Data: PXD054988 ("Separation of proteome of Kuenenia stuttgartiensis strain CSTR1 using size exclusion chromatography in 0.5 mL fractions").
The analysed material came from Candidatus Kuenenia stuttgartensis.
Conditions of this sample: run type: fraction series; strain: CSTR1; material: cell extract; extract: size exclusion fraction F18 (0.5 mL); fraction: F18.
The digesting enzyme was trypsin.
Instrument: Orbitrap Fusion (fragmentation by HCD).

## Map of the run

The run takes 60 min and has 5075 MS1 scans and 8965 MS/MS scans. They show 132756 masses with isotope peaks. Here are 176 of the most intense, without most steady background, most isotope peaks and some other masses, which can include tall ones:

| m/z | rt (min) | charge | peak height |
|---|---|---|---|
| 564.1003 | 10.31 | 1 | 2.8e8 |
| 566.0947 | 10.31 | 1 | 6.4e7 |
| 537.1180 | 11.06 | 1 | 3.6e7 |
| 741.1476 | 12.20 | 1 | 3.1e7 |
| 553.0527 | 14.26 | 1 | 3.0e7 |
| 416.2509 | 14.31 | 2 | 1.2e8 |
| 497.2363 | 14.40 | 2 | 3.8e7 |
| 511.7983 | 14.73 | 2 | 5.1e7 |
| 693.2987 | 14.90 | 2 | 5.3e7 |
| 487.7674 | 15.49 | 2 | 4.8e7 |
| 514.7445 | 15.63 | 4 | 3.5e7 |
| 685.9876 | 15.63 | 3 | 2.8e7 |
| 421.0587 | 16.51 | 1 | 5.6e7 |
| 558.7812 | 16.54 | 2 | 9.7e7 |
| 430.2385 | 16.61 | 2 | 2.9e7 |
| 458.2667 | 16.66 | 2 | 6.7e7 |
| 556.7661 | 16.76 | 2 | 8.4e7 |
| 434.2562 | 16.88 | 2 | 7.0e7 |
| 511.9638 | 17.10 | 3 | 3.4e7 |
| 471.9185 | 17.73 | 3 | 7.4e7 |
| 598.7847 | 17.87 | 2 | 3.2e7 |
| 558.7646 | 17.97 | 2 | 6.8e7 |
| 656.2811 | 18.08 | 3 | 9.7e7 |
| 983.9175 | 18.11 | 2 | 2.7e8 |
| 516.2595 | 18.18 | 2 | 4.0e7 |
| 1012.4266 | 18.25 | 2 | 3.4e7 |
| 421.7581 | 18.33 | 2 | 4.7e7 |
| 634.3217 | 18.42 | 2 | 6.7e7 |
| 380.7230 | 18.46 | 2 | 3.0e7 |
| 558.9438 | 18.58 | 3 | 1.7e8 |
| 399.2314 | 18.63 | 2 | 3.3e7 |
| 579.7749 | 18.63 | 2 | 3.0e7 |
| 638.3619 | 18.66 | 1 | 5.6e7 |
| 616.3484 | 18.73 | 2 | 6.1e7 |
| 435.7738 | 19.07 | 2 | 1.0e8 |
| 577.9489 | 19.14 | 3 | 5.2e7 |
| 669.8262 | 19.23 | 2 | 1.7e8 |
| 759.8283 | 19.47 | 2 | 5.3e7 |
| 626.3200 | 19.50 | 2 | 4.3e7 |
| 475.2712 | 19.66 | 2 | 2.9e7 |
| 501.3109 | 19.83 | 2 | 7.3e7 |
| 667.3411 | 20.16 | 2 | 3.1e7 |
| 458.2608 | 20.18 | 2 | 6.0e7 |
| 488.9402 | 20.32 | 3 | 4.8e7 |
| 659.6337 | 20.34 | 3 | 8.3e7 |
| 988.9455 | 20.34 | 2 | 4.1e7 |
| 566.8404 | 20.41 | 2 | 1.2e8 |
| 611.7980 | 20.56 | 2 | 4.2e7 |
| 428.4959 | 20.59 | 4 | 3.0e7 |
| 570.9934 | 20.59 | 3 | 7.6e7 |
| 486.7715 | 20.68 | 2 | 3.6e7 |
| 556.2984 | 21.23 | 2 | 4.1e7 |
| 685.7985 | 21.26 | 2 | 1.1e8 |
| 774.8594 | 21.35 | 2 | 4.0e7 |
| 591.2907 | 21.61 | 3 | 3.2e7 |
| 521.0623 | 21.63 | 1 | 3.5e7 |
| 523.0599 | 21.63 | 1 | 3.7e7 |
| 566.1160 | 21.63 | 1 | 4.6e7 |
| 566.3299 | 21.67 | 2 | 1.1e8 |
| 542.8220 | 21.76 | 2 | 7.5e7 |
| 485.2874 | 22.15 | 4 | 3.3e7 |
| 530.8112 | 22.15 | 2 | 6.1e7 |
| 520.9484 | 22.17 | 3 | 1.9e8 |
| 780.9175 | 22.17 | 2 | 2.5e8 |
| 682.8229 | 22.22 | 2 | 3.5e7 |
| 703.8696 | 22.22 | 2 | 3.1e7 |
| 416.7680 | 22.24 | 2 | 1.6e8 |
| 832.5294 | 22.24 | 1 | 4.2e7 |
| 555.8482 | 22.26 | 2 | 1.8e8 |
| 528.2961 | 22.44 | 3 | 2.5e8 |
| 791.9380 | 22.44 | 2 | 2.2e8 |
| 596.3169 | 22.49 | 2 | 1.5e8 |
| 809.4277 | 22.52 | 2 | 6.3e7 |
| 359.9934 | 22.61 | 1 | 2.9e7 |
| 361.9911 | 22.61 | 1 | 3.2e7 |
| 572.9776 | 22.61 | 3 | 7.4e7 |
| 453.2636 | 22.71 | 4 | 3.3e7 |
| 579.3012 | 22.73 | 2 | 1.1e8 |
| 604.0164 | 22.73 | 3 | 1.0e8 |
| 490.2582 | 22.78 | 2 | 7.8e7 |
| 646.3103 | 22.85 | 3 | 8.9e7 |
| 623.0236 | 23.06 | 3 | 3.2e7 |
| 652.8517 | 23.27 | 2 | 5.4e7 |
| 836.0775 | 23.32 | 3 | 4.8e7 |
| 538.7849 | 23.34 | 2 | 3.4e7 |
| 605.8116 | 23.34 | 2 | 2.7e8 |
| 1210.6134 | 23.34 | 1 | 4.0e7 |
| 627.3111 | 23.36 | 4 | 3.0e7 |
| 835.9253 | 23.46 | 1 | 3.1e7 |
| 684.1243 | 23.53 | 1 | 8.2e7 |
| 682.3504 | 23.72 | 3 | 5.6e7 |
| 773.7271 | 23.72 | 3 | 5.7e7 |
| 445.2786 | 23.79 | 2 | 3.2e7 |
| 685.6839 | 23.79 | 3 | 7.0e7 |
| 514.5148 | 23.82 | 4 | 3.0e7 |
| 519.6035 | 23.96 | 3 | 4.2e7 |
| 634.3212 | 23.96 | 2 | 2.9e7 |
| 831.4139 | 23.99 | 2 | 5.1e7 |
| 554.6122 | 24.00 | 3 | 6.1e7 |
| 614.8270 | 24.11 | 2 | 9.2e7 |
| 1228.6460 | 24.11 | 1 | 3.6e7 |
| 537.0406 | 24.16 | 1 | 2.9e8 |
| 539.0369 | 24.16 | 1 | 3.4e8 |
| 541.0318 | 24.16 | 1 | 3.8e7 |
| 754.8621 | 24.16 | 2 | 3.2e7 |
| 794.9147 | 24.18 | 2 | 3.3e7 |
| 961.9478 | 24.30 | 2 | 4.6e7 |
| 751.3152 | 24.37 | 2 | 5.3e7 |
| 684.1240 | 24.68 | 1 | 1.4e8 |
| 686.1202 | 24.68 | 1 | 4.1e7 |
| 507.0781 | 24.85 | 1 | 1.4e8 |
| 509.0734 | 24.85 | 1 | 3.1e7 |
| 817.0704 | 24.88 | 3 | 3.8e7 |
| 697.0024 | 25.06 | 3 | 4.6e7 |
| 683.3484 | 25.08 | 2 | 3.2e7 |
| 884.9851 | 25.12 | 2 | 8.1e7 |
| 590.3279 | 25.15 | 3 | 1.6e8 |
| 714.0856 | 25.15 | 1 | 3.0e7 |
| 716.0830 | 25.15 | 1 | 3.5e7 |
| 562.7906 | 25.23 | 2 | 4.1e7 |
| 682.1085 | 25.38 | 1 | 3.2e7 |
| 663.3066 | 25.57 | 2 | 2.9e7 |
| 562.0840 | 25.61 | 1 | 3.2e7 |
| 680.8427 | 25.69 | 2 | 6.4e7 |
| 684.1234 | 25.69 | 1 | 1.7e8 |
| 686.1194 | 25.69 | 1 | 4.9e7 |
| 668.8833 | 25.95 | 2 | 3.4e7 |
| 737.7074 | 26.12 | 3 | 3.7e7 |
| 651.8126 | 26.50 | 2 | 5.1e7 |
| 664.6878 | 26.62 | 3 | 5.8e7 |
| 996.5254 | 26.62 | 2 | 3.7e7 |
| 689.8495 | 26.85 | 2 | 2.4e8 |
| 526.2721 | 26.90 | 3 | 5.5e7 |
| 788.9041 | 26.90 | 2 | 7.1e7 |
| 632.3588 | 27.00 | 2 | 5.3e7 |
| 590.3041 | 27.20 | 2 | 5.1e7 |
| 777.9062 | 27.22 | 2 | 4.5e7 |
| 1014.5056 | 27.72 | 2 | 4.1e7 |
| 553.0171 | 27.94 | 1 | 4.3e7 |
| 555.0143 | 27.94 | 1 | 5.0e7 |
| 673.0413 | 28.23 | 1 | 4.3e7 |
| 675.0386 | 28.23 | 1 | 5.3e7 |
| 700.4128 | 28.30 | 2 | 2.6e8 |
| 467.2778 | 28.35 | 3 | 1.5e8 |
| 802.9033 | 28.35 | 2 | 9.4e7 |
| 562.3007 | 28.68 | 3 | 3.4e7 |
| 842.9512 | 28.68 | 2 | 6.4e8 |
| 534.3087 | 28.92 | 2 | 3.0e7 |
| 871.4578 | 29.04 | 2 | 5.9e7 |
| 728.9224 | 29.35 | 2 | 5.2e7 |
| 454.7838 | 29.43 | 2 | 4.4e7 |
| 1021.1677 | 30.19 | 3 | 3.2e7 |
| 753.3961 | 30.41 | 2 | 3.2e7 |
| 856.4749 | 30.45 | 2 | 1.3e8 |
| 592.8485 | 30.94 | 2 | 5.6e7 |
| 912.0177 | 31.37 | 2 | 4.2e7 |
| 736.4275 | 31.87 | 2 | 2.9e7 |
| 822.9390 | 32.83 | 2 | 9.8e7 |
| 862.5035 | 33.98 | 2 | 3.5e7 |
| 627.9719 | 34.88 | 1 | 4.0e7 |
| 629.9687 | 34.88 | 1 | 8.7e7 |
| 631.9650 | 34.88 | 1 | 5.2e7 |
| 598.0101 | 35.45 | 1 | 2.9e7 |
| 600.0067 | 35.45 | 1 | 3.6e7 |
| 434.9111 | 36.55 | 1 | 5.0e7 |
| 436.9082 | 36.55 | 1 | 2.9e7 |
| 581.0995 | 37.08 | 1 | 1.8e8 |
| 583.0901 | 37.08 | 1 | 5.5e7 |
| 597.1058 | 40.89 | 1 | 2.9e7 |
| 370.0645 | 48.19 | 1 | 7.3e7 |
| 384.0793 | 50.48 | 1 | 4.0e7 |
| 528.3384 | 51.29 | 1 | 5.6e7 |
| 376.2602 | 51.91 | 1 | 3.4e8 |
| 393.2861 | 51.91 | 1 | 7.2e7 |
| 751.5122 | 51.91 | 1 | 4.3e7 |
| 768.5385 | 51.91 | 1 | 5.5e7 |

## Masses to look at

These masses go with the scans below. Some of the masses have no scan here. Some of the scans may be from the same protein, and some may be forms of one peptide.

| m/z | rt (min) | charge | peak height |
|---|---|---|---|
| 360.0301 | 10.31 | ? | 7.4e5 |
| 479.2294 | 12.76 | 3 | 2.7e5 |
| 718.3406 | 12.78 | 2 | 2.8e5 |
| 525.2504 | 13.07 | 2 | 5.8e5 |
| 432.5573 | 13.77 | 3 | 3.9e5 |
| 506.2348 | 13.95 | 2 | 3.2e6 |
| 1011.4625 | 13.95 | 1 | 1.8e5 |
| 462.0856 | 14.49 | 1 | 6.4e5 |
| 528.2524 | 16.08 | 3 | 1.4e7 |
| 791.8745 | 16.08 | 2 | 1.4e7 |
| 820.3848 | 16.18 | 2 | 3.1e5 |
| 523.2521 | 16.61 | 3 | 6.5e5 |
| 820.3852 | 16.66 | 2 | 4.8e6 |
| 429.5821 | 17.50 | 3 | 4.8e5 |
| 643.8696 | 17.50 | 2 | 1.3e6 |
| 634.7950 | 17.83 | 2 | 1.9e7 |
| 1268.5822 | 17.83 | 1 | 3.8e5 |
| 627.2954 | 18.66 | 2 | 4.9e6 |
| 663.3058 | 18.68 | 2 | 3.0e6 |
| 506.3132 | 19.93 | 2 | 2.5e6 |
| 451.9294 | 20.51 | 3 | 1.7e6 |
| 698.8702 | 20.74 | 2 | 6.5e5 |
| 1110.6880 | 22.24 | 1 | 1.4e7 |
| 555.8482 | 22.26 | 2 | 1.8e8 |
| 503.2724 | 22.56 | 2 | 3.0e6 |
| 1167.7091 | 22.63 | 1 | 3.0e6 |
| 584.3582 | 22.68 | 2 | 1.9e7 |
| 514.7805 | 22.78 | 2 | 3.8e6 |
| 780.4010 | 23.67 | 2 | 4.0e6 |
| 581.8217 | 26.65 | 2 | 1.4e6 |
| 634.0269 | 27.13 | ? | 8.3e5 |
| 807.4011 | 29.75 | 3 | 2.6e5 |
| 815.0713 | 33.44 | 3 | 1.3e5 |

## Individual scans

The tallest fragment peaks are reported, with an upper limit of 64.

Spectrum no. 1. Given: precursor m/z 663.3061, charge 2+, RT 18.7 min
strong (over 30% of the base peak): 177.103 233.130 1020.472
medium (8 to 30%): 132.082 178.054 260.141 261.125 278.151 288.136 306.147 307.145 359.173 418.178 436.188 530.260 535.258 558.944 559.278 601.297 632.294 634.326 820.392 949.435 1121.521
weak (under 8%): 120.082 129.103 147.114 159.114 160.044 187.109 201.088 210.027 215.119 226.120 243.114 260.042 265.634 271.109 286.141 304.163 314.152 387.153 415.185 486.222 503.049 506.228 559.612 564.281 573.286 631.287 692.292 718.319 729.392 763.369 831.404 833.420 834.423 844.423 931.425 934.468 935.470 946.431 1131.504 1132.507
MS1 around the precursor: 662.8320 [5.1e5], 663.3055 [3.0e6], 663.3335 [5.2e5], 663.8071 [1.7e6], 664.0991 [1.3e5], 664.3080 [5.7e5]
Possible peptides: {"[+57.0215]-FTAEGEVVEC[+57.0215]K": 0.85}
Ions assigned: 120.082 (immonium F), 129.103 (y1-18), 147.114 (y1), 177.103 (a1), 201.088 (internal-AE), 278.151 (a2), 286.141 (internal-GEV), 288.136 (b2-18), 306.147 (b2), 307.145 (y2), 359.173 (b3-18), 387.153 (internal-AEGE), 415.185 (internal-EGEV), 418.178 (y3-18), 436.188 (y3), 506.228 (b4), 535.258 (y4), 634.326 (y5), 692.292 (b6), 763.369 (y6), 820.392 (y7), 931.425 (y8-18), 949.435 (y8), 1020.472 (y9), 1121.521 (y10)

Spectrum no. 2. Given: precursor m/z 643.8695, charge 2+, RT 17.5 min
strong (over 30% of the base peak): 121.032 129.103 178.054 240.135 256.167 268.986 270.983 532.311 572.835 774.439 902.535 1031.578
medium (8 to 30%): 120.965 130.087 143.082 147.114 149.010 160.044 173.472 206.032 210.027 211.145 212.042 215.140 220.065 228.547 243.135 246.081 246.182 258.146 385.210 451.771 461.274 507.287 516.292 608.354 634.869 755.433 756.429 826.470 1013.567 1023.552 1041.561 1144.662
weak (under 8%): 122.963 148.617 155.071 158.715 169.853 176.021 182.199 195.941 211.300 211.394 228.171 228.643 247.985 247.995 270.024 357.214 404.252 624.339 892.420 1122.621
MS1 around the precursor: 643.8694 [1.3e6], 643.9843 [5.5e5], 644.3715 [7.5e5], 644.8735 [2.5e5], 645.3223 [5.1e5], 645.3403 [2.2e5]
Possible peptides: {"AAIEKEIAGGTVK": 0.99}
Ions assigned: 129.103 (y1-18), 130.087 (y1-17), 143.082 (b2), 147.114 (y1), 215.140 (internal-IE-28), 228.171 (a3), 243.135 (internal-IE), 246.182 (y2), 256.167 (b3), 258.146 (y6-17^2), 357.214 (a4), 385.210 (b4), 404.252 (y4), 451.771 (y9^2), 461.274 (y5), 507.287 (y10-18^2), 516.292 (y10^2), 532.311 (y6), 572.835 (y11^2), 608.354 (y12^2), 624.339 (b6-18), 634.869 (p-18^2), 755.433 (b7), 756.429 (y8-18), 774.439 (y8), 826.470 (b8), 902.535 (y9), 1013.567 (y10-18), 1023.552 (b11-18), 1031.578 (y10), 1041.561 (b11), 1122.621 (b12-18), 1144.662 (y11)

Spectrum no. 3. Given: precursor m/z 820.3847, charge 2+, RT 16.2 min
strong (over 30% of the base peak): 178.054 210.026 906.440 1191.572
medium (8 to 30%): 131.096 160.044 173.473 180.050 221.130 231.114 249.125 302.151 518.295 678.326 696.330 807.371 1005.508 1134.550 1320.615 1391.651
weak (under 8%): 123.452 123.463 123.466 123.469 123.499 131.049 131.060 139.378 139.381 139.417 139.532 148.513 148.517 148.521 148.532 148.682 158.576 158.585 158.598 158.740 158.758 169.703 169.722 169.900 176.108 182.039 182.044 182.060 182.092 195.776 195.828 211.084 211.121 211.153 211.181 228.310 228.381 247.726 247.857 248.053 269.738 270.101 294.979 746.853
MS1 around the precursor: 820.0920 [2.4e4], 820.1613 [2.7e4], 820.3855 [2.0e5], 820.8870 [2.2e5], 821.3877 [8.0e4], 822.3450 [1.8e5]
Possible peptides: {"FTAEGEVVEC[+57.0215]K[+57.0215]GEK": 0.40, "FTAEGEVVEC[+57.0215]KGE[+57.0215]K": 0.30}
Ions assigned (best match): 221.130 (a2), 231.114 (b2-18), 249.125 (b2), 302.151 (b3-18), 518.295 (y4), 678.326 (y5), 696.330 (y12^2), 746.853 (y13^2), 807.371 (y6), 906.440 (y7), 1005.508 (y8), 1134.550 (y9), 1191.572 (y10), 1320.615 (y11), 1391.651 (y12)

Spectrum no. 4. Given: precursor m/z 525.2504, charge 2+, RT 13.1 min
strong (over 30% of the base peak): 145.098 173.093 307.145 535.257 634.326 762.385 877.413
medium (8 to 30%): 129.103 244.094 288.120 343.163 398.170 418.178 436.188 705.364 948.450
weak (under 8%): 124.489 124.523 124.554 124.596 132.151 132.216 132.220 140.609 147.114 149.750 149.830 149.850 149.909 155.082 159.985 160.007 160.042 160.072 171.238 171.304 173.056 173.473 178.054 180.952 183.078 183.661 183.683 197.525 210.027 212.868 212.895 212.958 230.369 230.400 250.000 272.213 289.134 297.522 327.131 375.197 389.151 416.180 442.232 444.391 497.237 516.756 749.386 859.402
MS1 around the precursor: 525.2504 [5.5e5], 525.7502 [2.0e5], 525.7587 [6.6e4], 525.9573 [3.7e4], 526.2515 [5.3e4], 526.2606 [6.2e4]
Possible peptides: {"TADGAVVEC[+57.0215]K": 0.99}
Ions assigned: 129.103 (y1-18), 145.098 (a2), 147.114 (y1), 155.082 (b2-18), 173.056 (internal-DG), 173.093 (b2), 244.094 (internal-ADG), 288.120 (b3), 289.134 (y2-18), 307.145 (y2), 327.131 (b4-18), 343.163 (internal-DGAV), 389.151 (internal-VEC[+57.0215]), 398.170 (b5-18), 416.180 (b5), 418.178 (y3-18), 436.188 (y3), 497.237 (b6-18), 535.257 (y4), 634.326 (y5), 705.364 (y6), 762.385 (y7), 859.402 (y8-18), 877.413 (y8), 948.450 (y9)

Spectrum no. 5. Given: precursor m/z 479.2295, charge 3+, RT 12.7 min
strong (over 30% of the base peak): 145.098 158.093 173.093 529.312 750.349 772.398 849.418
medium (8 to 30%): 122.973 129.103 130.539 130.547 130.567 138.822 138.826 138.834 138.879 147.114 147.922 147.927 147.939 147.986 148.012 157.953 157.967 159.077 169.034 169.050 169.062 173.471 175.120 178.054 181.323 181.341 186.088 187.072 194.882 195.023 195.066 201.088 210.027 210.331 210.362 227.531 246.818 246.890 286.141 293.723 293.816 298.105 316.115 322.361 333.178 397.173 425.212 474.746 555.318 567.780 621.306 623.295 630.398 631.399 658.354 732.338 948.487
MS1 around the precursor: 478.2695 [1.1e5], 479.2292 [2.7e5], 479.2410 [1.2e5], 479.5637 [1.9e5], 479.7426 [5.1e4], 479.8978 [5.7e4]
Possible peptides: {"TAEGEVVEC[+57.0215]KGEK": 0.99}
Ions assigned: 129.103 (y1-18), 145.098 (a2), 147.114 (y1), 173.093 (b2), 286.141 (internal-GEV), 298.105 (internal-EGE-18), 316.115 (internal-EGE), 333.178 (y3), 425.212 (y7^2), 474.746 (y8^2), 567.780 (y10^2), 621.306 (y5), 623.295 (y11-18^2), 732.338 (y6-18), 750.349 (y6), 849.418 (y7), 948.487 (y8)

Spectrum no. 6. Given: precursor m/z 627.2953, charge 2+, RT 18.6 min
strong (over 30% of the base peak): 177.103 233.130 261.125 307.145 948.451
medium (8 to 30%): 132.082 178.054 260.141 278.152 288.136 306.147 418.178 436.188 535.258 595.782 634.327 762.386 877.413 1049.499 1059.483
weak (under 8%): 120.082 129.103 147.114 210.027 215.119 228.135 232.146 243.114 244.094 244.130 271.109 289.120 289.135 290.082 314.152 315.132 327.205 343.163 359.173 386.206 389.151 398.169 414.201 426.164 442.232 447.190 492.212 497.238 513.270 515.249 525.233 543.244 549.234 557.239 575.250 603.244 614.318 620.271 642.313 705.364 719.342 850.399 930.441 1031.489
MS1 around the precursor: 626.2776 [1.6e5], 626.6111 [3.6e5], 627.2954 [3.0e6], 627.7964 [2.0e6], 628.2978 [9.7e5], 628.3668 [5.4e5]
Compared with scan 4, the neutral mass is about 204.09 Da heavier. Shared peaks include that scan's y2, y3, y4, y5, y6, y7, y8 and y9. Shifted by that mass: scan 4's b3 to 492.212 (b4 here), b5 to 620.271 (b6 here).
Possible peptides: {"[+57.0215]-FTADGAVVEC[+57.0215]K": 0.70}
Ions assigned: 120.082 (immonium F), 129.103 (y1-18), 147.114 (y1), 177.103 (a1), 228.135 (internal-GAV), 244.094 (internal-ADG), 278.152 (a2), 288.136 (b2-18), 289.135 (y2-18), 290.082 (internal-EC[+57.0215]), 306.147 (b2), 307.145 (y2), 315.132 (internal-ADGA), 327.205 (internal-GAVV), 343.163 (internal-DGAV), 359.173 (b3-18), 389.151 (internal-VEC[+57.0215]), 418.178 (y3-18), 436.188 (y3), 492.212 (b4), 535.258 (y4), 549.234 (b5), 620.271 (b6), 634.327 (y5), 705.364 (y6), 719.342 (b7), 762.386 (y7), 877.413 (y8), 930.441 (y9-18), 948.451 (y9), 1031.489 (y10-18), 1049.499 (y10)

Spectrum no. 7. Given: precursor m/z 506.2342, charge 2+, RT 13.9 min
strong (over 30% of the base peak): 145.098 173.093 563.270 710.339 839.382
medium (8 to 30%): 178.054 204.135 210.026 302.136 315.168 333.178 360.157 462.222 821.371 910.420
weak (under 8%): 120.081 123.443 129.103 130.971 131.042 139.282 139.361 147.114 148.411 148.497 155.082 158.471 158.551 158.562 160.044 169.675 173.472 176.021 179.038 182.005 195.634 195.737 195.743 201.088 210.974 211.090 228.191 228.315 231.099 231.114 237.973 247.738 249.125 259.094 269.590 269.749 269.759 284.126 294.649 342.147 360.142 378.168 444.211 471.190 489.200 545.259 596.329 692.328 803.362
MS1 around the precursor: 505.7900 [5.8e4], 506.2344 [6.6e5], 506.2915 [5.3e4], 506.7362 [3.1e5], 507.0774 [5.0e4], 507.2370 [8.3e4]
Possible peptides: {"TAEFTEEGK": 0.99}
Ions assigned: 120.081 (immonium F), 129.103 (y1-18), 145.098 (a2), 147.114 (y1), 155.082 (b2-18), 173.093 (b2), 201.088 (internal-AE), 204.135 (y2), 231.099 (internal-TE), 231.114 (internal-FT-18), 249.125 (internal-FT), 259.094 (internal-EE), 284.126 (b3-18), 302.136 (b3), 315.168 (y3-18), 333.178 (y3), 360.142 (internal-TEE), 360.157 (internal-EFT-18), 378.168 (internal-EFT), 444.211 (y4-18), 462.222 (y4), 545.259 (y5-18), 563.270 (y5), 692.328 (y6-18), 710.339 (y6), 821.371 (y7-18), 839.382 (y7), 910.420 (y8)

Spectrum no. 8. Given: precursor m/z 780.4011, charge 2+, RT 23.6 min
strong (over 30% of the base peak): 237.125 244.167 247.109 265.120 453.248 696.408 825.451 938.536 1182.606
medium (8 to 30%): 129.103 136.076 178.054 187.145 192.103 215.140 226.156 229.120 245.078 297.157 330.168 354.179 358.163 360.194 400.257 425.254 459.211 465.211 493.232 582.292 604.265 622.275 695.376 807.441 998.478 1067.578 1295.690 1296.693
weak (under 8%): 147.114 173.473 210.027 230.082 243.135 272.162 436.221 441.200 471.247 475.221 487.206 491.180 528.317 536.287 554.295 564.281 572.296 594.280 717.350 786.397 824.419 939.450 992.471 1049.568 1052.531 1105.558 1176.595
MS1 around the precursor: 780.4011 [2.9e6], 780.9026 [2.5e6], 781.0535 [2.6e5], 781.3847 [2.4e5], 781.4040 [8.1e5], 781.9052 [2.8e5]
Possible peptides: {"YTLDEIEPAQGVPK": 0.99}
Ions assigned: 129.103 (y1-18), 136.076 (immonium Y), 147.114 (y1), 187.145 (internal-TL-28), 215.140 (internal-TL), 226.156 (y2-18), 229.120 (internal-LD), 237.125 (a2), 243.135 (internal-EI), 244.167 (y2), 245.078 (internal-DE), 247.109 (b2-18), 265.120 (b2), 297.157 (internal-PAQ), 330.168 (internal-TLD), 354.179 (internal-PAQG), 358.163 (internal-LDE), 360.194 (b3-18), 400.257 (y4), 453.248 (internal-PAQGV), 459.211 (internal-TLDE), 471.247 (internal-LDEI), 475.221 (b4-18), 487.206 (internal-DEIE), 493.232 (b4), 528.317 (y5), 594.280 (a5), 604.265 (b5-18), 622.275 (b5), 696.408 (y7), 717.350 (b6-18), 807.441 (y8-18), 825.451 (y8), 938.536 (y9), 1049.568 (y10-18), 1067.578 (y10), 1182.606 (y11), 1295.690 (y12), 1296.693 (y12+i)

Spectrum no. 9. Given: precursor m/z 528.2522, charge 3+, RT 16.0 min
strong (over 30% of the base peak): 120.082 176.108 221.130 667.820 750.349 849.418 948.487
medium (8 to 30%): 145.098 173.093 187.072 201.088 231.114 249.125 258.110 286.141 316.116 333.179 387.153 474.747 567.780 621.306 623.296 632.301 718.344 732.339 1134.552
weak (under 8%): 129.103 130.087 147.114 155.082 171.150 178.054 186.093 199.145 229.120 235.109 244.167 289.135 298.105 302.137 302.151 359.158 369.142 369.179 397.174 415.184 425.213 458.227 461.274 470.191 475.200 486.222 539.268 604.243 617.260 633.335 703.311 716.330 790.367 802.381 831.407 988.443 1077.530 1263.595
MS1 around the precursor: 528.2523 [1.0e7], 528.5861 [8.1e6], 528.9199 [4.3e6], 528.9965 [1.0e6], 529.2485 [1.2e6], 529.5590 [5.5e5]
Relative to scan 5, the neutral mass is about 147.07 Da heavier. Recurring here: that scan's y3, y5, y6, y7, y7^2, y8, y8^2 and y10^2.
Possible peptides: {"FTAEGEVVEC[+57.0215]KGEK": 0.99}
Ions assigned: 120.082 (immonium F), 129.103 (y1-18), 130.087 (y1-17), 145.098 (internal-TA-28), 147.114 (y1), 155.082 (internal-TA-18), 171.150 (internal-VV-28), 173.093 (internal-TA), 187.072 (internal-EG), 199.145 (internal-VV), 201.088 (internal-AE), 221.130 (a2), 229.120 (internal-EV), 231.114 (b2-18), 249.125 (b2), 258.110 (internal-AEG), 286.141 (internal-GEV), 289.135 (internal-C[+57.0215]K), 298.105 (internal-EGE-18), 302.137 (internal-TAE), 302.151 (b3-18), 316.116 (internal-EGE), 333.179 (y3), 359.158 (internal-TAEG), 387.153 (internal-AEGE), 415.184 (internal-EGEV), 425.213 (y7^2), 461.274 (y4), 474.747 (y8^2), 475.200 (internal-EC[+57.0215]KG), 539.268 (y9^2), 567.780 (y10^2), 617.260 (b6-18), 621.306 (y5), 623.296 (y11-18^2), 632.301 (y11^2), 667.820 (y12^2), 716.330 (b7-18), 718.344 (y13^2), 732.339 (y6-18), 750.349 (y6), 831.407 (y7-18), 849.418 (y7), 948.487 (y8), 1077.530 (y9), 1134.552 (y10), 1263.595 (y11)

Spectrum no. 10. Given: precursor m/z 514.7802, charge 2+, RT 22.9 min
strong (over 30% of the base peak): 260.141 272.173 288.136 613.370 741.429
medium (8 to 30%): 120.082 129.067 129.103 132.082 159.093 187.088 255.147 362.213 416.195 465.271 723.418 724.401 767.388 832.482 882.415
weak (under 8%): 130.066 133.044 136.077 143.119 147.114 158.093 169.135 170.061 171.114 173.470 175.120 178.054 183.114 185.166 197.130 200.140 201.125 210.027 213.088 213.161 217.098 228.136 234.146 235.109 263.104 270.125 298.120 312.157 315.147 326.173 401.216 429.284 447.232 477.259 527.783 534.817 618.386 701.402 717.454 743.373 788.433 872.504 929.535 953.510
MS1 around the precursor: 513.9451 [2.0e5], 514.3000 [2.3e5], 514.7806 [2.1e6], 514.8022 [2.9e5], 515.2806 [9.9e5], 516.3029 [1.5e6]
Possible peptides: {"TWQVLEPR": 0.99}
Ions assigned: 158.093 (y1-17), 159.093 (immonium W), 175.120 (y1), 185.166 (internal-VL-28), 200.140 (internal-QV-28), 213.161 (internal-VL), 228.136 (internal-QV), 255.147 (y2-17), 260.141 (a2), 270.125 (b2-18), 272.173 (y2), 288.136 (b2), 315.147 (internal-WQ), 362.213 (y6-18^2), 401.216 (y3), 416.195 (b3), 613.370 (y5), 723.418 (y6-18), 724.401 (y6-17), 741.429 (y6)

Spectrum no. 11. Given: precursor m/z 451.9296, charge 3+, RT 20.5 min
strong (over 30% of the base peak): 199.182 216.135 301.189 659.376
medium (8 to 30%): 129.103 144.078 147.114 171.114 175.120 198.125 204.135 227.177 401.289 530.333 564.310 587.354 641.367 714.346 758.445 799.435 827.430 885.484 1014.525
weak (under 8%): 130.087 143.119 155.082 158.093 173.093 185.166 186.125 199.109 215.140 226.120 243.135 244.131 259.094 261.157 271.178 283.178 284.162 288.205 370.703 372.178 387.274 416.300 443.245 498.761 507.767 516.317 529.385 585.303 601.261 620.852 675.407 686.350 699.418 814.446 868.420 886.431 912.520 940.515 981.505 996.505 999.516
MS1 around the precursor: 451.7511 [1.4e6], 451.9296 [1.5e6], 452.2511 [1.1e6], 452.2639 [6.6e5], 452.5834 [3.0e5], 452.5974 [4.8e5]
Possible peptides: {"LLIEADREIPGK": 0.99}
Ions assigned: 129.103 (y1-18), 130.087 (y1-17), 147.114 (y1), 186.125 (y2-18), 199.182 (a2), 204.135 (y2), 227.177 (b2), 283.178 (y3-18), 284.162 (y3-17), 301.189 (y3), 443.245 (y8^2), 498.761 (y9-18^2), 507.767 (y9^2), 564.310 (y10^2), 620.852 (y11^2), 699.418 (y6), 814.446 (y7), 885.484 (y8), 912.520 (a8), 940.515 (b8), 1014.525 (y9)

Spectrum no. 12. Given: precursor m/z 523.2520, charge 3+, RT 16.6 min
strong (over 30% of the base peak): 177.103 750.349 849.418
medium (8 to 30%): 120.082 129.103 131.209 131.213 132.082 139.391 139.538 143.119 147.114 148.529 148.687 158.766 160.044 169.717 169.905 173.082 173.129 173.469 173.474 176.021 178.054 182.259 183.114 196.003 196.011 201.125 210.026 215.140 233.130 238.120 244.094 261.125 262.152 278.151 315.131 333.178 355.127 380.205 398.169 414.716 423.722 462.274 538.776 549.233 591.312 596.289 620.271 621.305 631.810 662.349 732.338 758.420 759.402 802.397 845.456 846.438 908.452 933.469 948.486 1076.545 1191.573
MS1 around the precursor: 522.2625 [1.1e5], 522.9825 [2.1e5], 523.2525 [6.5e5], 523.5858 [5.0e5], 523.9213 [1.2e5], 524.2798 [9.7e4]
Possible peptides: {"[+57.0215]-FTADGAVVEC[+57.0215]KGEK": 0.70}
Ions assigned: 120.082 (immonium F), 129.103 (y1-18), 147.114 (y1), 177.103 (a1), 244.094 (internal-ADG), 278.151 (a2), 315.131 (internal-ADGA), 333.178 (y3), 538.776 (y10^2), 549.233 (b5), 596.289 (y11^2), 620.271 (b6), 621.305 (y5), 631.810 (y12^2), 732.338 (y6-18), 750.349 (y6), 849.418 (y7), 948.486 (y8), 1076.545 (y10), 1191.573 (y11)

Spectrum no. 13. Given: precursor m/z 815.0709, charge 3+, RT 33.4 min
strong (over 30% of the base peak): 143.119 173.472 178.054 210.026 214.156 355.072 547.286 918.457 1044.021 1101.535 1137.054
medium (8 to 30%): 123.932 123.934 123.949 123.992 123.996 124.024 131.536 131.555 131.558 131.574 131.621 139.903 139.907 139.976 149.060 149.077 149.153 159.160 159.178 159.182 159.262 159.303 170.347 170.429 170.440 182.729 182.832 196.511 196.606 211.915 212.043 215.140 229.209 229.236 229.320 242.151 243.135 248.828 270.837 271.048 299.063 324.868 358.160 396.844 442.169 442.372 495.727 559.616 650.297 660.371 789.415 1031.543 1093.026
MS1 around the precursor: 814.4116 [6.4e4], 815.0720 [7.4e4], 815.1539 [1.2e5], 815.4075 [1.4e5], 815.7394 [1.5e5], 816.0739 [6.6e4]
Possible peptides: unknown

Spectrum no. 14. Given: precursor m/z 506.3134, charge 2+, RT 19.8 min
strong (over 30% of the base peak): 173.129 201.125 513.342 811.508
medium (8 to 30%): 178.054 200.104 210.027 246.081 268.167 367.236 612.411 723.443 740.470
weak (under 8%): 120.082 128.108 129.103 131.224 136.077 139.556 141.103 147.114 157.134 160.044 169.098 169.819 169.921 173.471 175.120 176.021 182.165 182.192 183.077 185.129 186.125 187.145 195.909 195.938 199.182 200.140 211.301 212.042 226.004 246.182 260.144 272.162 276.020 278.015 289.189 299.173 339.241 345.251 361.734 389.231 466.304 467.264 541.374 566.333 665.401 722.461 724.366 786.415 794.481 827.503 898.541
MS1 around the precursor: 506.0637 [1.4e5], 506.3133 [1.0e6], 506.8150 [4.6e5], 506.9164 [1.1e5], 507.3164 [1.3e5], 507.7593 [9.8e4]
Possible peptides: {"SIAQVPAVVK": 0.99}
Ions assigned: 129.103 (y1-18), 141.103 (internal-PA-28), 147.114 (y1), 157.134 (internal-IA-28), 169.098 (internal-PA), 173.129 (a2), 185.129 (internal-IA), 200.104 (internal-AQ), 201.125 (b2), 246.182 (y2), 268.167 (internal-VPA), 272.162 (b3), 299.173 (internal-AQV), 345.251 (y3), 367.236 (internal-VPAV), 513.342 (y5), 612.411 (y6), 723.443 (y7-17), 740.470 (y7), 794.481 (y8-17), 811.508 (y8)

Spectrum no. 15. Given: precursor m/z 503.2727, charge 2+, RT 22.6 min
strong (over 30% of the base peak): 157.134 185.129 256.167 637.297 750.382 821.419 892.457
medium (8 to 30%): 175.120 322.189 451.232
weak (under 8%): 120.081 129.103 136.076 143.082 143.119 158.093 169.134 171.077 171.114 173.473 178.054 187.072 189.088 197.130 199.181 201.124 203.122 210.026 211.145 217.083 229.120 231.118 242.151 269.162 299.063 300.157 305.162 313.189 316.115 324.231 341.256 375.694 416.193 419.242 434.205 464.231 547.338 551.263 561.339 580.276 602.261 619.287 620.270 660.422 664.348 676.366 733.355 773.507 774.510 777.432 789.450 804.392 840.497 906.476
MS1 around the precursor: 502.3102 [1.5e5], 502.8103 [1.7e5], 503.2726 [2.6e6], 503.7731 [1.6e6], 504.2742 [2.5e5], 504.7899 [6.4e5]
Possible peptides: {"LAALGEEFR": 0.99}
Ions assigned: 120.081 (immonium F), 143.082 (internal-AA), 143.119 (internal-LG-28), 157.134 (a2), 158.093 (y1-17), 171.114 (internal-LG), 175.120 (y1), 185.129 (b2), 187.072 (internal-GE), 242.151 (internal-ALG), 256.167 (b3), 300.157 (internal-LGE), 305.162 (y2-17), 313.189 (internal-AALG), 316.115 (internal-GEE), 322.189 (y2), 375.694 (y6^2), 434.205 (y3-17), 451.232 (y3), 580.276 (y4), 619.287 (y5-18), 620.270 (y5-17), 637.297 (y5), 733.355 (y6-17), 750.382 (y6), 804.392 (y7-17), 821.419 (y7), 892.457 (y8)

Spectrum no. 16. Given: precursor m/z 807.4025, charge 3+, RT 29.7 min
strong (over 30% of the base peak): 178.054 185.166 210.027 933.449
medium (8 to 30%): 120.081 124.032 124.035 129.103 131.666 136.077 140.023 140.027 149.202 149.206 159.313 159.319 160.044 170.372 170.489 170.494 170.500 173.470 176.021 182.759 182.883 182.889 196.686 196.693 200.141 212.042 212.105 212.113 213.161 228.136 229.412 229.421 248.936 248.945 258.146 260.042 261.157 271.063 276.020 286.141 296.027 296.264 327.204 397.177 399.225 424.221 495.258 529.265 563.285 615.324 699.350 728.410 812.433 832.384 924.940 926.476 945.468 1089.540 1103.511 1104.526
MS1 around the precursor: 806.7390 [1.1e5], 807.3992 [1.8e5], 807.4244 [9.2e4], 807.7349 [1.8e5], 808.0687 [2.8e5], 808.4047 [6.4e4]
Possible peptides: {"VLNLDPENHDALYNLGFAYNK": 0.99}
Ions assigned: 120.081 (immonium F), 129.103 (y1-18), 136.077 (immonium Y), 185.166 (a2), 213.161 (b2), 261.157 (y2), 327.204 (b3), 424.221 (y3), 495.258 (y4), 699.350 (y6), 812.433 (y7), 924.940 (y16-17^2), 926.476 (y8), 933.449 (y16^2), 1089.540 (y9), 1104.526 (y19^2)

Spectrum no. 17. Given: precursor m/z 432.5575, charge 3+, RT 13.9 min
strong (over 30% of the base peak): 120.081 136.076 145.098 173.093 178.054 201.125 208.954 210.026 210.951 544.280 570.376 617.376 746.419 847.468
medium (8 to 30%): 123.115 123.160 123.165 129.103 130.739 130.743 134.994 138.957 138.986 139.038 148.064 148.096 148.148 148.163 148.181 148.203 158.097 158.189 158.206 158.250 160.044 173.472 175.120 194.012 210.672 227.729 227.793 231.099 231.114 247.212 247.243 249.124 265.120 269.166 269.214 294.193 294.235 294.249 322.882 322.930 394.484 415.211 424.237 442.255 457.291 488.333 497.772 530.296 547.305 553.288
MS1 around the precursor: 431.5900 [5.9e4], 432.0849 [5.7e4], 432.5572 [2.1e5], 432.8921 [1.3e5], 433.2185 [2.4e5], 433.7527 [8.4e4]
Compared with scan 7, this peptide measures about 284.20 Da heavier. The peaks in common include that scan's b2. Shifted by that mass: scan 7's y2 to 488.333 (y4 here), y3 to 617.376 (y5 here), y4 to 746.419 (y6 here), y5 to 847.468 (y7 here).
Possible peptides: {"TAEFTEEGKRK": 0.99}
Ions assigned: 120.081 (immonium F), 129.103 (y1-18), 145.098 (a2), 173.093 (b2), 424.237 (y7^2), 488.333 (y4), 497.772 (y8^2), 553.288 (y9-18^2), 617.376 (y5), 746.419 (y6), 847.468 (y7)

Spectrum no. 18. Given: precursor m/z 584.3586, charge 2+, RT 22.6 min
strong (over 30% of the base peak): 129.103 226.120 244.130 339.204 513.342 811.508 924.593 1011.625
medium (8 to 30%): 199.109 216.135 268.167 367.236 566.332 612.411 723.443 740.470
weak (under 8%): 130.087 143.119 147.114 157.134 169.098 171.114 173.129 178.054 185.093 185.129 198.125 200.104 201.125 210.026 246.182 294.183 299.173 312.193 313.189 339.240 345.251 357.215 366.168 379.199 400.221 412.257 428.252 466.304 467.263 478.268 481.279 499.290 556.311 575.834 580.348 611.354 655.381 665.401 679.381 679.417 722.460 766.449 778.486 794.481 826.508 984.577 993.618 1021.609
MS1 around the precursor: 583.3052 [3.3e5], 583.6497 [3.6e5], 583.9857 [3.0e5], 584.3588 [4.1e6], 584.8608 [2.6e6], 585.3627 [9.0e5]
Against scan 14, the neutral mass is about 156.09 Da heavier. Shared peaks include that scan's y1, y2, y3, y5, y6, y7 and y8. Moved by the same mass: that scan's b2 to 357.215 (b3 here), b3 to 428.252 (b4 here).
Possible peptides: {"[+57.0215]-VSIAQVPAVVK": 0.85}
Ions assigned: 129.103 (a1), 130.087 (y1-17), 143.119 (internal-AV-28), 147.114 (y1), 157.134 (internal-IA-28), 169.098 (internal-PA), 171.114 (internal-AV), 173.129 (internal-SI-28), 185.129 (internal-IA), 200.104 (internal-AQ), 201.125 (internal-SI), 216.135 (a2), 226.120 (b2-18), 244.130 (b2), 246.182 (y2), 268.167 (internal-VPA), 299.173 (internal-AQV), 313.189 (internal-IAQ), 339.204 (b3-18), 345.251 (y3), 357.215 (b3), 367.236 (internal-VPAV), 400.221 (internal-SIAQ), 412.257 (internal-IAQV), 428.252 (b4), 513.342 (y5), 556.311 (b5), 612.411 (y6), 655.381 (b6), 723.443 (y7-17), 740.470 (y7), 794.481 (y8-17), 811.508 (y8), 924.593 (y9), 993.618 (y10-18), 1011.625 (y10), 1021.609 (b10)

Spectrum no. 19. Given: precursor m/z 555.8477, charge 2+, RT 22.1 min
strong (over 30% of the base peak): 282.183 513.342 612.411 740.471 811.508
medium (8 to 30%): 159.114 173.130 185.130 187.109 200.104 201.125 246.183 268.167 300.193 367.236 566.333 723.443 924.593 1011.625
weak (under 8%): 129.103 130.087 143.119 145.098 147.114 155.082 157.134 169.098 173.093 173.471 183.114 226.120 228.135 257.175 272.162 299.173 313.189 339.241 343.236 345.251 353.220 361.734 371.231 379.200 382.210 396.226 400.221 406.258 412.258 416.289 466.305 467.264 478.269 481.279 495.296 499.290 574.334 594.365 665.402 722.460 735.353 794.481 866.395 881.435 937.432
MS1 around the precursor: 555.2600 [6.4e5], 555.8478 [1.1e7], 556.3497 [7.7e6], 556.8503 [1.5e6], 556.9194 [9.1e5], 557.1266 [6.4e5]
Compared with scan 18, the neutral mass is about 57.02 Da lighter. The peaks in common include that scan's y2, y3, y5, y6, y7, y8, y9 and y10. Shifted by that mass: that scan's b2 to 187.109, b3 to 300.193, b4 to 371.231, b5 to 499.290.
Possible peptides: {"VSIAQVPAVVK": 0.99}
Ions assigned: 129.103 (y1-18), 130.087 (y1-17), 147.114 (y1), 157.134 (internal-IA-28), 159.114 (a2), 169.098 (b2-18), 173.130 (internal-SI-28), 183.114 (internal-SI-18), 185.130 (internal-IA), 187.109 (b2), 200.104 (internal-AQ), 201.125 (internal-SI), 228.135 (internal-QV), 246.183 (y2), 257.175 (y5^2), 268.167 (internal-VPA), 272.162 (internal-SIA), 282.183 (b3-18), 299.173 (internal-AQV), 300.193 (b3), 313.189 (internal-IAQ), 343.236 (a4), 345.251 (y3), 353.220 (b4-18), 367.236 (internal-VPAV), 371.231 (b4), 396.226 (internal-AQVP), 400.221 (internal-SIAQ), 406.258 (y8^2), 412.258 (internal-IAQV), 416.289 (y4), 481.279 (b5-18), 499.290 (b5), 513.342 (y5), 612.411 (y6), 723.443 (y7-17), 740.471 (y7), 794.481 (y8-17), 811.508 (y8), 924.593 (y9), 1011.625 (y10)

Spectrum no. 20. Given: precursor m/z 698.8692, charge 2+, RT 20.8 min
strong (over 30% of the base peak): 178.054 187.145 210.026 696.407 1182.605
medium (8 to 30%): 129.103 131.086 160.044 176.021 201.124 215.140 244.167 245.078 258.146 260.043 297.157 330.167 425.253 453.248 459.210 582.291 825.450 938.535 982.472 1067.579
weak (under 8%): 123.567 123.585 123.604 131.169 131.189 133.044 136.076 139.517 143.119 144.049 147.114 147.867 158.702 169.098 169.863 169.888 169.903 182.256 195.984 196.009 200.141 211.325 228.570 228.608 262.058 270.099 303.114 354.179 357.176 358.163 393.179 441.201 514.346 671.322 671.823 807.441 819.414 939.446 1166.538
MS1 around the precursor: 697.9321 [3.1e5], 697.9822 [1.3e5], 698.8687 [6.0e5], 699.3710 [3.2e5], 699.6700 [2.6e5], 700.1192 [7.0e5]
Compared with scan 8, this peptide measures about 163.06 Da lighter. Recurring here: that scan's y1, y2, y7, y8, y9, y10 and y11. Moved by the same mass: scan 8's b4 to 330.167 (b3 here), b5 to 459.210 (b4 here).
Possible peptides: {"TLDEIEPAQGVPK": 0.99}
Ions assigned: 129.103 (y1-18), 147.114 (y1), 187.145 (a2), 215.140 (b2), 244.167 (y2), 297.157 (internal-PAQ), 330.167 (b3), 354.179 (internal-PAQG), 358.163 (internal-LDE), 441.201 (b4-18), 453.248 (internal-PAQGV), 459.210 (b4), 696.407 (y7), 807.441 (y8-18), 825.450 (y8), 938.535 (y9), 1067.579 (y10), 1182.605 (y11)

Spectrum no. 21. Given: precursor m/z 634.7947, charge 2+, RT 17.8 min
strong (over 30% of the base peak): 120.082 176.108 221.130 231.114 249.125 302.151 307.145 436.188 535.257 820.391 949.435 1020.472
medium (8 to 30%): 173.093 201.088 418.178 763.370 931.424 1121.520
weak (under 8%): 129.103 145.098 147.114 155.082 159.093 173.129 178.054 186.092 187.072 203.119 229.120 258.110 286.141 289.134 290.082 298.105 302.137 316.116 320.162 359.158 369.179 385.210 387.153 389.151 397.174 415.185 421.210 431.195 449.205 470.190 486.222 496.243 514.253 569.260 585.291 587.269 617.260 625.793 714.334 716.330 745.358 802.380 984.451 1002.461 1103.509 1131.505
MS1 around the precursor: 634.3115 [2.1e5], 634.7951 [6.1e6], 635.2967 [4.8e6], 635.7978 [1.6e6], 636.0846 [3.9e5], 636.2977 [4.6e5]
Relative to scan 1, the neutral mass is about 57.02 Da lighter. Recurring here: that scan's y2, y3, y4, y6, y7, y8, y9 and y10. Shifted by that mass: scan 1's b2 to 249.125, b4 to 449.205.
Possible peptides: {"FTAEGEVVEC[+57.0215]K": 0.99}
Ions assigned: 120.082 (immonium F), 129.103 (y1-18), 145.098 (internal-TA-28), 147.114 (y1), 155.082 (internal-TA-18), 173.093 (internal-TA), 187.072 (internal-EG), 201.088 (internal-AE), 221.130 (a2), 229.120 (internal-EV), 231.114 (b2-18), 249.125 (b2), 258.110 (internal-AEG), 286.141 (internal-GEV), 289.134 (y2-18), 290.082 (internal-EC[+57.0215]), 298.105 (internal-EGE-18), 302.137 (internal-TAE), 302.151 (b3-18), 307.145 (y2), 316.116 (internal-EGE), 320.162 (b3), 359.158 (internal-TAEG), 385.210 (internal-GEVV), 387.153 (internal-AEGE), 389.151 (internal-VEC[+57.0215]), 415.185 (internal-EGEV), 418.178 (y3-18), 421.210 (a4), 431.195 (b4-18), 436.188 (y3), 449.205 (b4), 535.257 (y4), 617.260 (b6-18), 625.793 (p-18^2), 716.330 (b7-18), 745.358 (y6-18), 763.370 (y6), 802.380 (y7-18), 820.391 (y7), 931.424 (y8-18), 949.435 (y8), 1002.461 (y9-18), 1020.472 (y9), 1103.509 (y10-18), 1121.520 (y10)

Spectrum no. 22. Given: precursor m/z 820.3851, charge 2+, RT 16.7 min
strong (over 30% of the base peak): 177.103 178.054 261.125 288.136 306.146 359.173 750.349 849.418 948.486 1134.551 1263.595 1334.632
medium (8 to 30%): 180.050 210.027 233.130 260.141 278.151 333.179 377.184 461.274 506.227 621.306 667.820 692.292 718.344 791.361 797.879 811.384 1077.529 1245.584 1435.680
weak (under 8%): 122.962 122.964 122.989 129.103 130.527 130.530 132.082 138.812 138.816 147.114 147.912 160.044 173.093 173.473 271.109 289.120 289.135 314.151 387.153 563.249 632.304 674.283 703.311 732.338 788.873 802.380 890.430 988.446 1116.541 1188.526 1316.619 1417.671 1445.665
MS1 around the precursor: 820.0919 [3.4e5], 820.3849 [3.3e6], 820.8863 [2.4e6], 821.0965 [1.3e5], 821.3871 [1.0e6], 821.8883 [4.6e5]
Relative to scan 9, this peptide measures about 57.02 Da heavier. The peaks in common include scan 9's y7, y8, y9, y10, y11, y11^2, y12^2 and y13^2. Shifted by that mass: scan 9's b2 to 306.146.
Possible peptides: {"[+57.0215]-FTAEGEVVEC[+57.0215]KGEK": 0.80}
Ions assigned: 129.103 (y1-18), 147.114 (y1), 173.093 (internal-TA), 177.103 (a1), 278.151 (a2), 288.136 (b2-18), 289.135 (internal-C[+57.0215]K), 306.146 (b2), 333.179 (y3), 359.173 (b3-18), 377.184 (b3), 387.153 (internal-AEGE), 461.274 (y4), 506.227 (b4), 563.249 (b5), 621.306 (y5), 632.304 (y11^2), 667.820 (y12^2), 674.283 (b6-18), 692.292 (b6), 718.344 (y13^2), 732.338 (y6-18), 750.349 (y6), 791.361 (b7), 811.384 (p-18^2), 849.418 (y7), 890.430 (b8), 948.486 (y8), 1077.529 (y9), 1116.541 (y10-18), 1134.551 (y10), 1245.584 (y11-18), 1263.595 (y11), 1316.619 (y12-18), 1334.632 (y12), 1417.671 (y13-18), 1435.680 (y13)

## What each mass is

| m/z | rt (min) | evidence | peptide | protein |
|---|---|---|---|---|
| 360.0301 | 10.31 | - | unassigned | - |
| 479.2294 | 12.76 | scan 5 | TAEGEVVEC[+57.0215]KGEK | Putative beta-lactamase-inhibitor-like PepSY-like domain-containing protein (Q1PYA3) |
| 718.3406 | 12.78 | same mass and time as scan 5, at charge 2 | TAEGEVVEC[+57.0215]KGEK | Putative beta-lactamase-inhibitor-like PepSY-like domain-containing protein (Q1PYA3) |
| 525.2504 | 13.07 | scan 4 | TADGAVVEC[+57.0215]K | Putative beta-lactamase-inhibitor-like PepSY-like domain-containing protein (Q1PYA3) |
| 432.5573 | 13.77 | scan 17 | TAEFTEEGKRK | Putative beta-lactamase-inhibitor-like PepSY-like domain-containing protein (Q1PYA3) |
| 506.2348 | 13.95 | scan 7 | TAEFTEEGK | Putative beta-lactamase-inhibitor-like PepSY-like domain-containing protein (Q1PYA3) |
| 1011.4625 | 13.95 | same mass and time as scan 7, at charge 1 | TAEFTEEGK | Putative beta-lactamase-inhibitor-like PepSY-like domain-containing protein (Q1PYA3) |
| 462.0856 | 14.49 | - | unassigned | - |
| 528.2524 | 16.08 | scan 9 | FTAEGEVVEC[+57.0215]KGEK | Putative beta-lactamase-inhibitor-like PepSY-like domain-containing protein (Q1PYA3) |
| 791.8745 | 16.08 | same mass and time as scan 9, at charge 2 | FTAEGEVVEC[+57.0215]KGEK | Putative beta-lactamase-inhibitor-like PepSY-like domain-containing protein (Q1PYA3) |
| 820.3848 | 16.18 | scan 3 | FTAEGEVVEC[+57.0215]K[+57.0215]GEK (only a guess) | Putative beta-lactamase-inhibitor-like PepSY-like domain-containing protein (Q1PYA3), if the peptide is right |
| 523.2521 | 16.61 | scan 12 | [+57.0215]-FTADGAVVEC[+57.0215]KGEK (uncertain) | Putative beta-lactamase-inhibitor-like PepSY-like domain-containing protein (Q1PYA3), if the peptide is right |
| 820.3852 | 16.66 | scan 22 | [+57.0215]-FTAEGEVVEC[+57.0215]KGEK (uncertain) | Putative beta-lactamase-inhibitor-like PepSY-like domain-containing protein (Q1PYA3), if the peptide is right |
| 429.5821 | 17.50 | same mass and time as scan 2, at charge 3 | AAIEKEIAGGTVK | Putative beta-lactamase-inhibitor-like PepSY-like domain-containing protein (Q1PYA3) |
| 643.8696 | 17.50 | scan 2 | AAIEKEIAGGTVK | Putative beta-lactamase-inhibitor-like PepSY-like domain-containing protein (Q1PYA3) |
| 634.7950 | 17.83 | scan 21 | FTAEGEVVEC[+57.0215]K | Putative beta-lactamase-inhibitor-like PepSY-like domain-containing protein (Q1PYA3) |
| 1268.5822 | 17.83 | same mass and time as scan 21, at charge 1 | FTAEGEVVEC[+57.0215]K | Putative beta-lactamase-inhibitor-like PepSY-like domain-containing protein (Q1PYA3) |
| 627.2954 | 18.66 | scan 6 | [+57.0215]-FTADGAVVEC[+57.0215]K (uncertain) | Putative beta-lactamase-inhibitor-like PepSY-like domain-containing protein (Q1PYA3), if the peptide is right |
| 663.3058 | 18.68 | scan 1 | [+57.0215]-FTAEGEVVEC[+57.0215]K | Putative beta-lactamase-inhibitor-like PepSY-like domain-containing protein (Q1PYA3) |
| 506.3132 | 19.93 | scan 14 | SIAQVPAVVK | Putative beta-lactamase-inhibitor-like PepSY-like domain-containing protein (Q1PYA3) |
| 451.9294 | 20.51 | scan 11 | LLIEADREIPGK | Uncharacterized protein (A0A2C9CJP8) |
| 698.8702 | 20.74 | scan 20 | TLDEIEPAQGVPK | Uncharacterized protein (A0A2C9CJP8) |
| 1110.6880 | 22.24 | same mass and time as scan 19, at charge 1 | VSIAQVPAVVK | Putative beta-lactamase-inhibitor-like PepSY-like domain-containing protein (Q1PYA3) |
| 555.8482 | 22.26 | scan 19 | VSIAQVPAVVK | Putative beta-lactamase-inhibitor-like PepSY-like domain-containing protein (Q1PYA3) |
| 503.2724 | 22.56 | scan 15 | LAALGEEFR | Uncharacterized protein (A0A2C9CJP8) |
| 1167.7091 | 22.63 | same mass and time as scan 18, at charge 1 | [+57.0215]-VSIAQVPAVVK | Putative beta-lactamase-inhibitor-like PepSY-like domain-containing protein (Q1PYA3) |
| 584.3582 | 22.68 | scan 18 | [+57.0215]-VSIAQVPAVVK | Putative beta-lactamase-inhibitor-like PepSY-like domain-containing protein (Q1PYA3) |
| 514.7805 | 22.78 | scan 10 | TWQVLEPR | Uncharacterized protein (A0A2C9CJP8) |
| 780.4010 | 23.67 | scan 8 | YTLDEIEPAQGVPK | Uncharacterized protein (A0A2C9CJP8) |
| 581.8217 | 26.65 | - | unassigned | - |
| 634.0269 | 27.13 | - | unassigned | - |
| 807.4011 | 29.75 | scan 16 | VLNLDPENHDALYNLGFAYNK | Uncharacterized protein (Q1Q6D5) |
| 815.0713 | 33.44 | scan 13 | unassigned | - |

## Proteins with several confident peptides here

- Scans 1, 2, 4, 5, 7, 9, 14, 17, 18, 19 and 21: 9 peptides of Putative beta-lactamase-inhibitor-like PepSY-like domain-containing protein (KsCSTR_11970, Q1PYA3, Kuenenia stuttgartiensis). These scans cover residues 99-108, 112-122, 163-176, 253-265 and 290-300 of its 300 residues. Scans 3, 6, 12 and 22 may belong here too.
- Scans 8, 10, 11, 15 and 20: 5 peptides of Uncharacterized protein (KsCSTR_28310, A0A2C9CJP8, Kuenenia stuttgartiensis). These scans cover residues 146-159, 269-276, 281-289 and 316-327 of its 383 residues.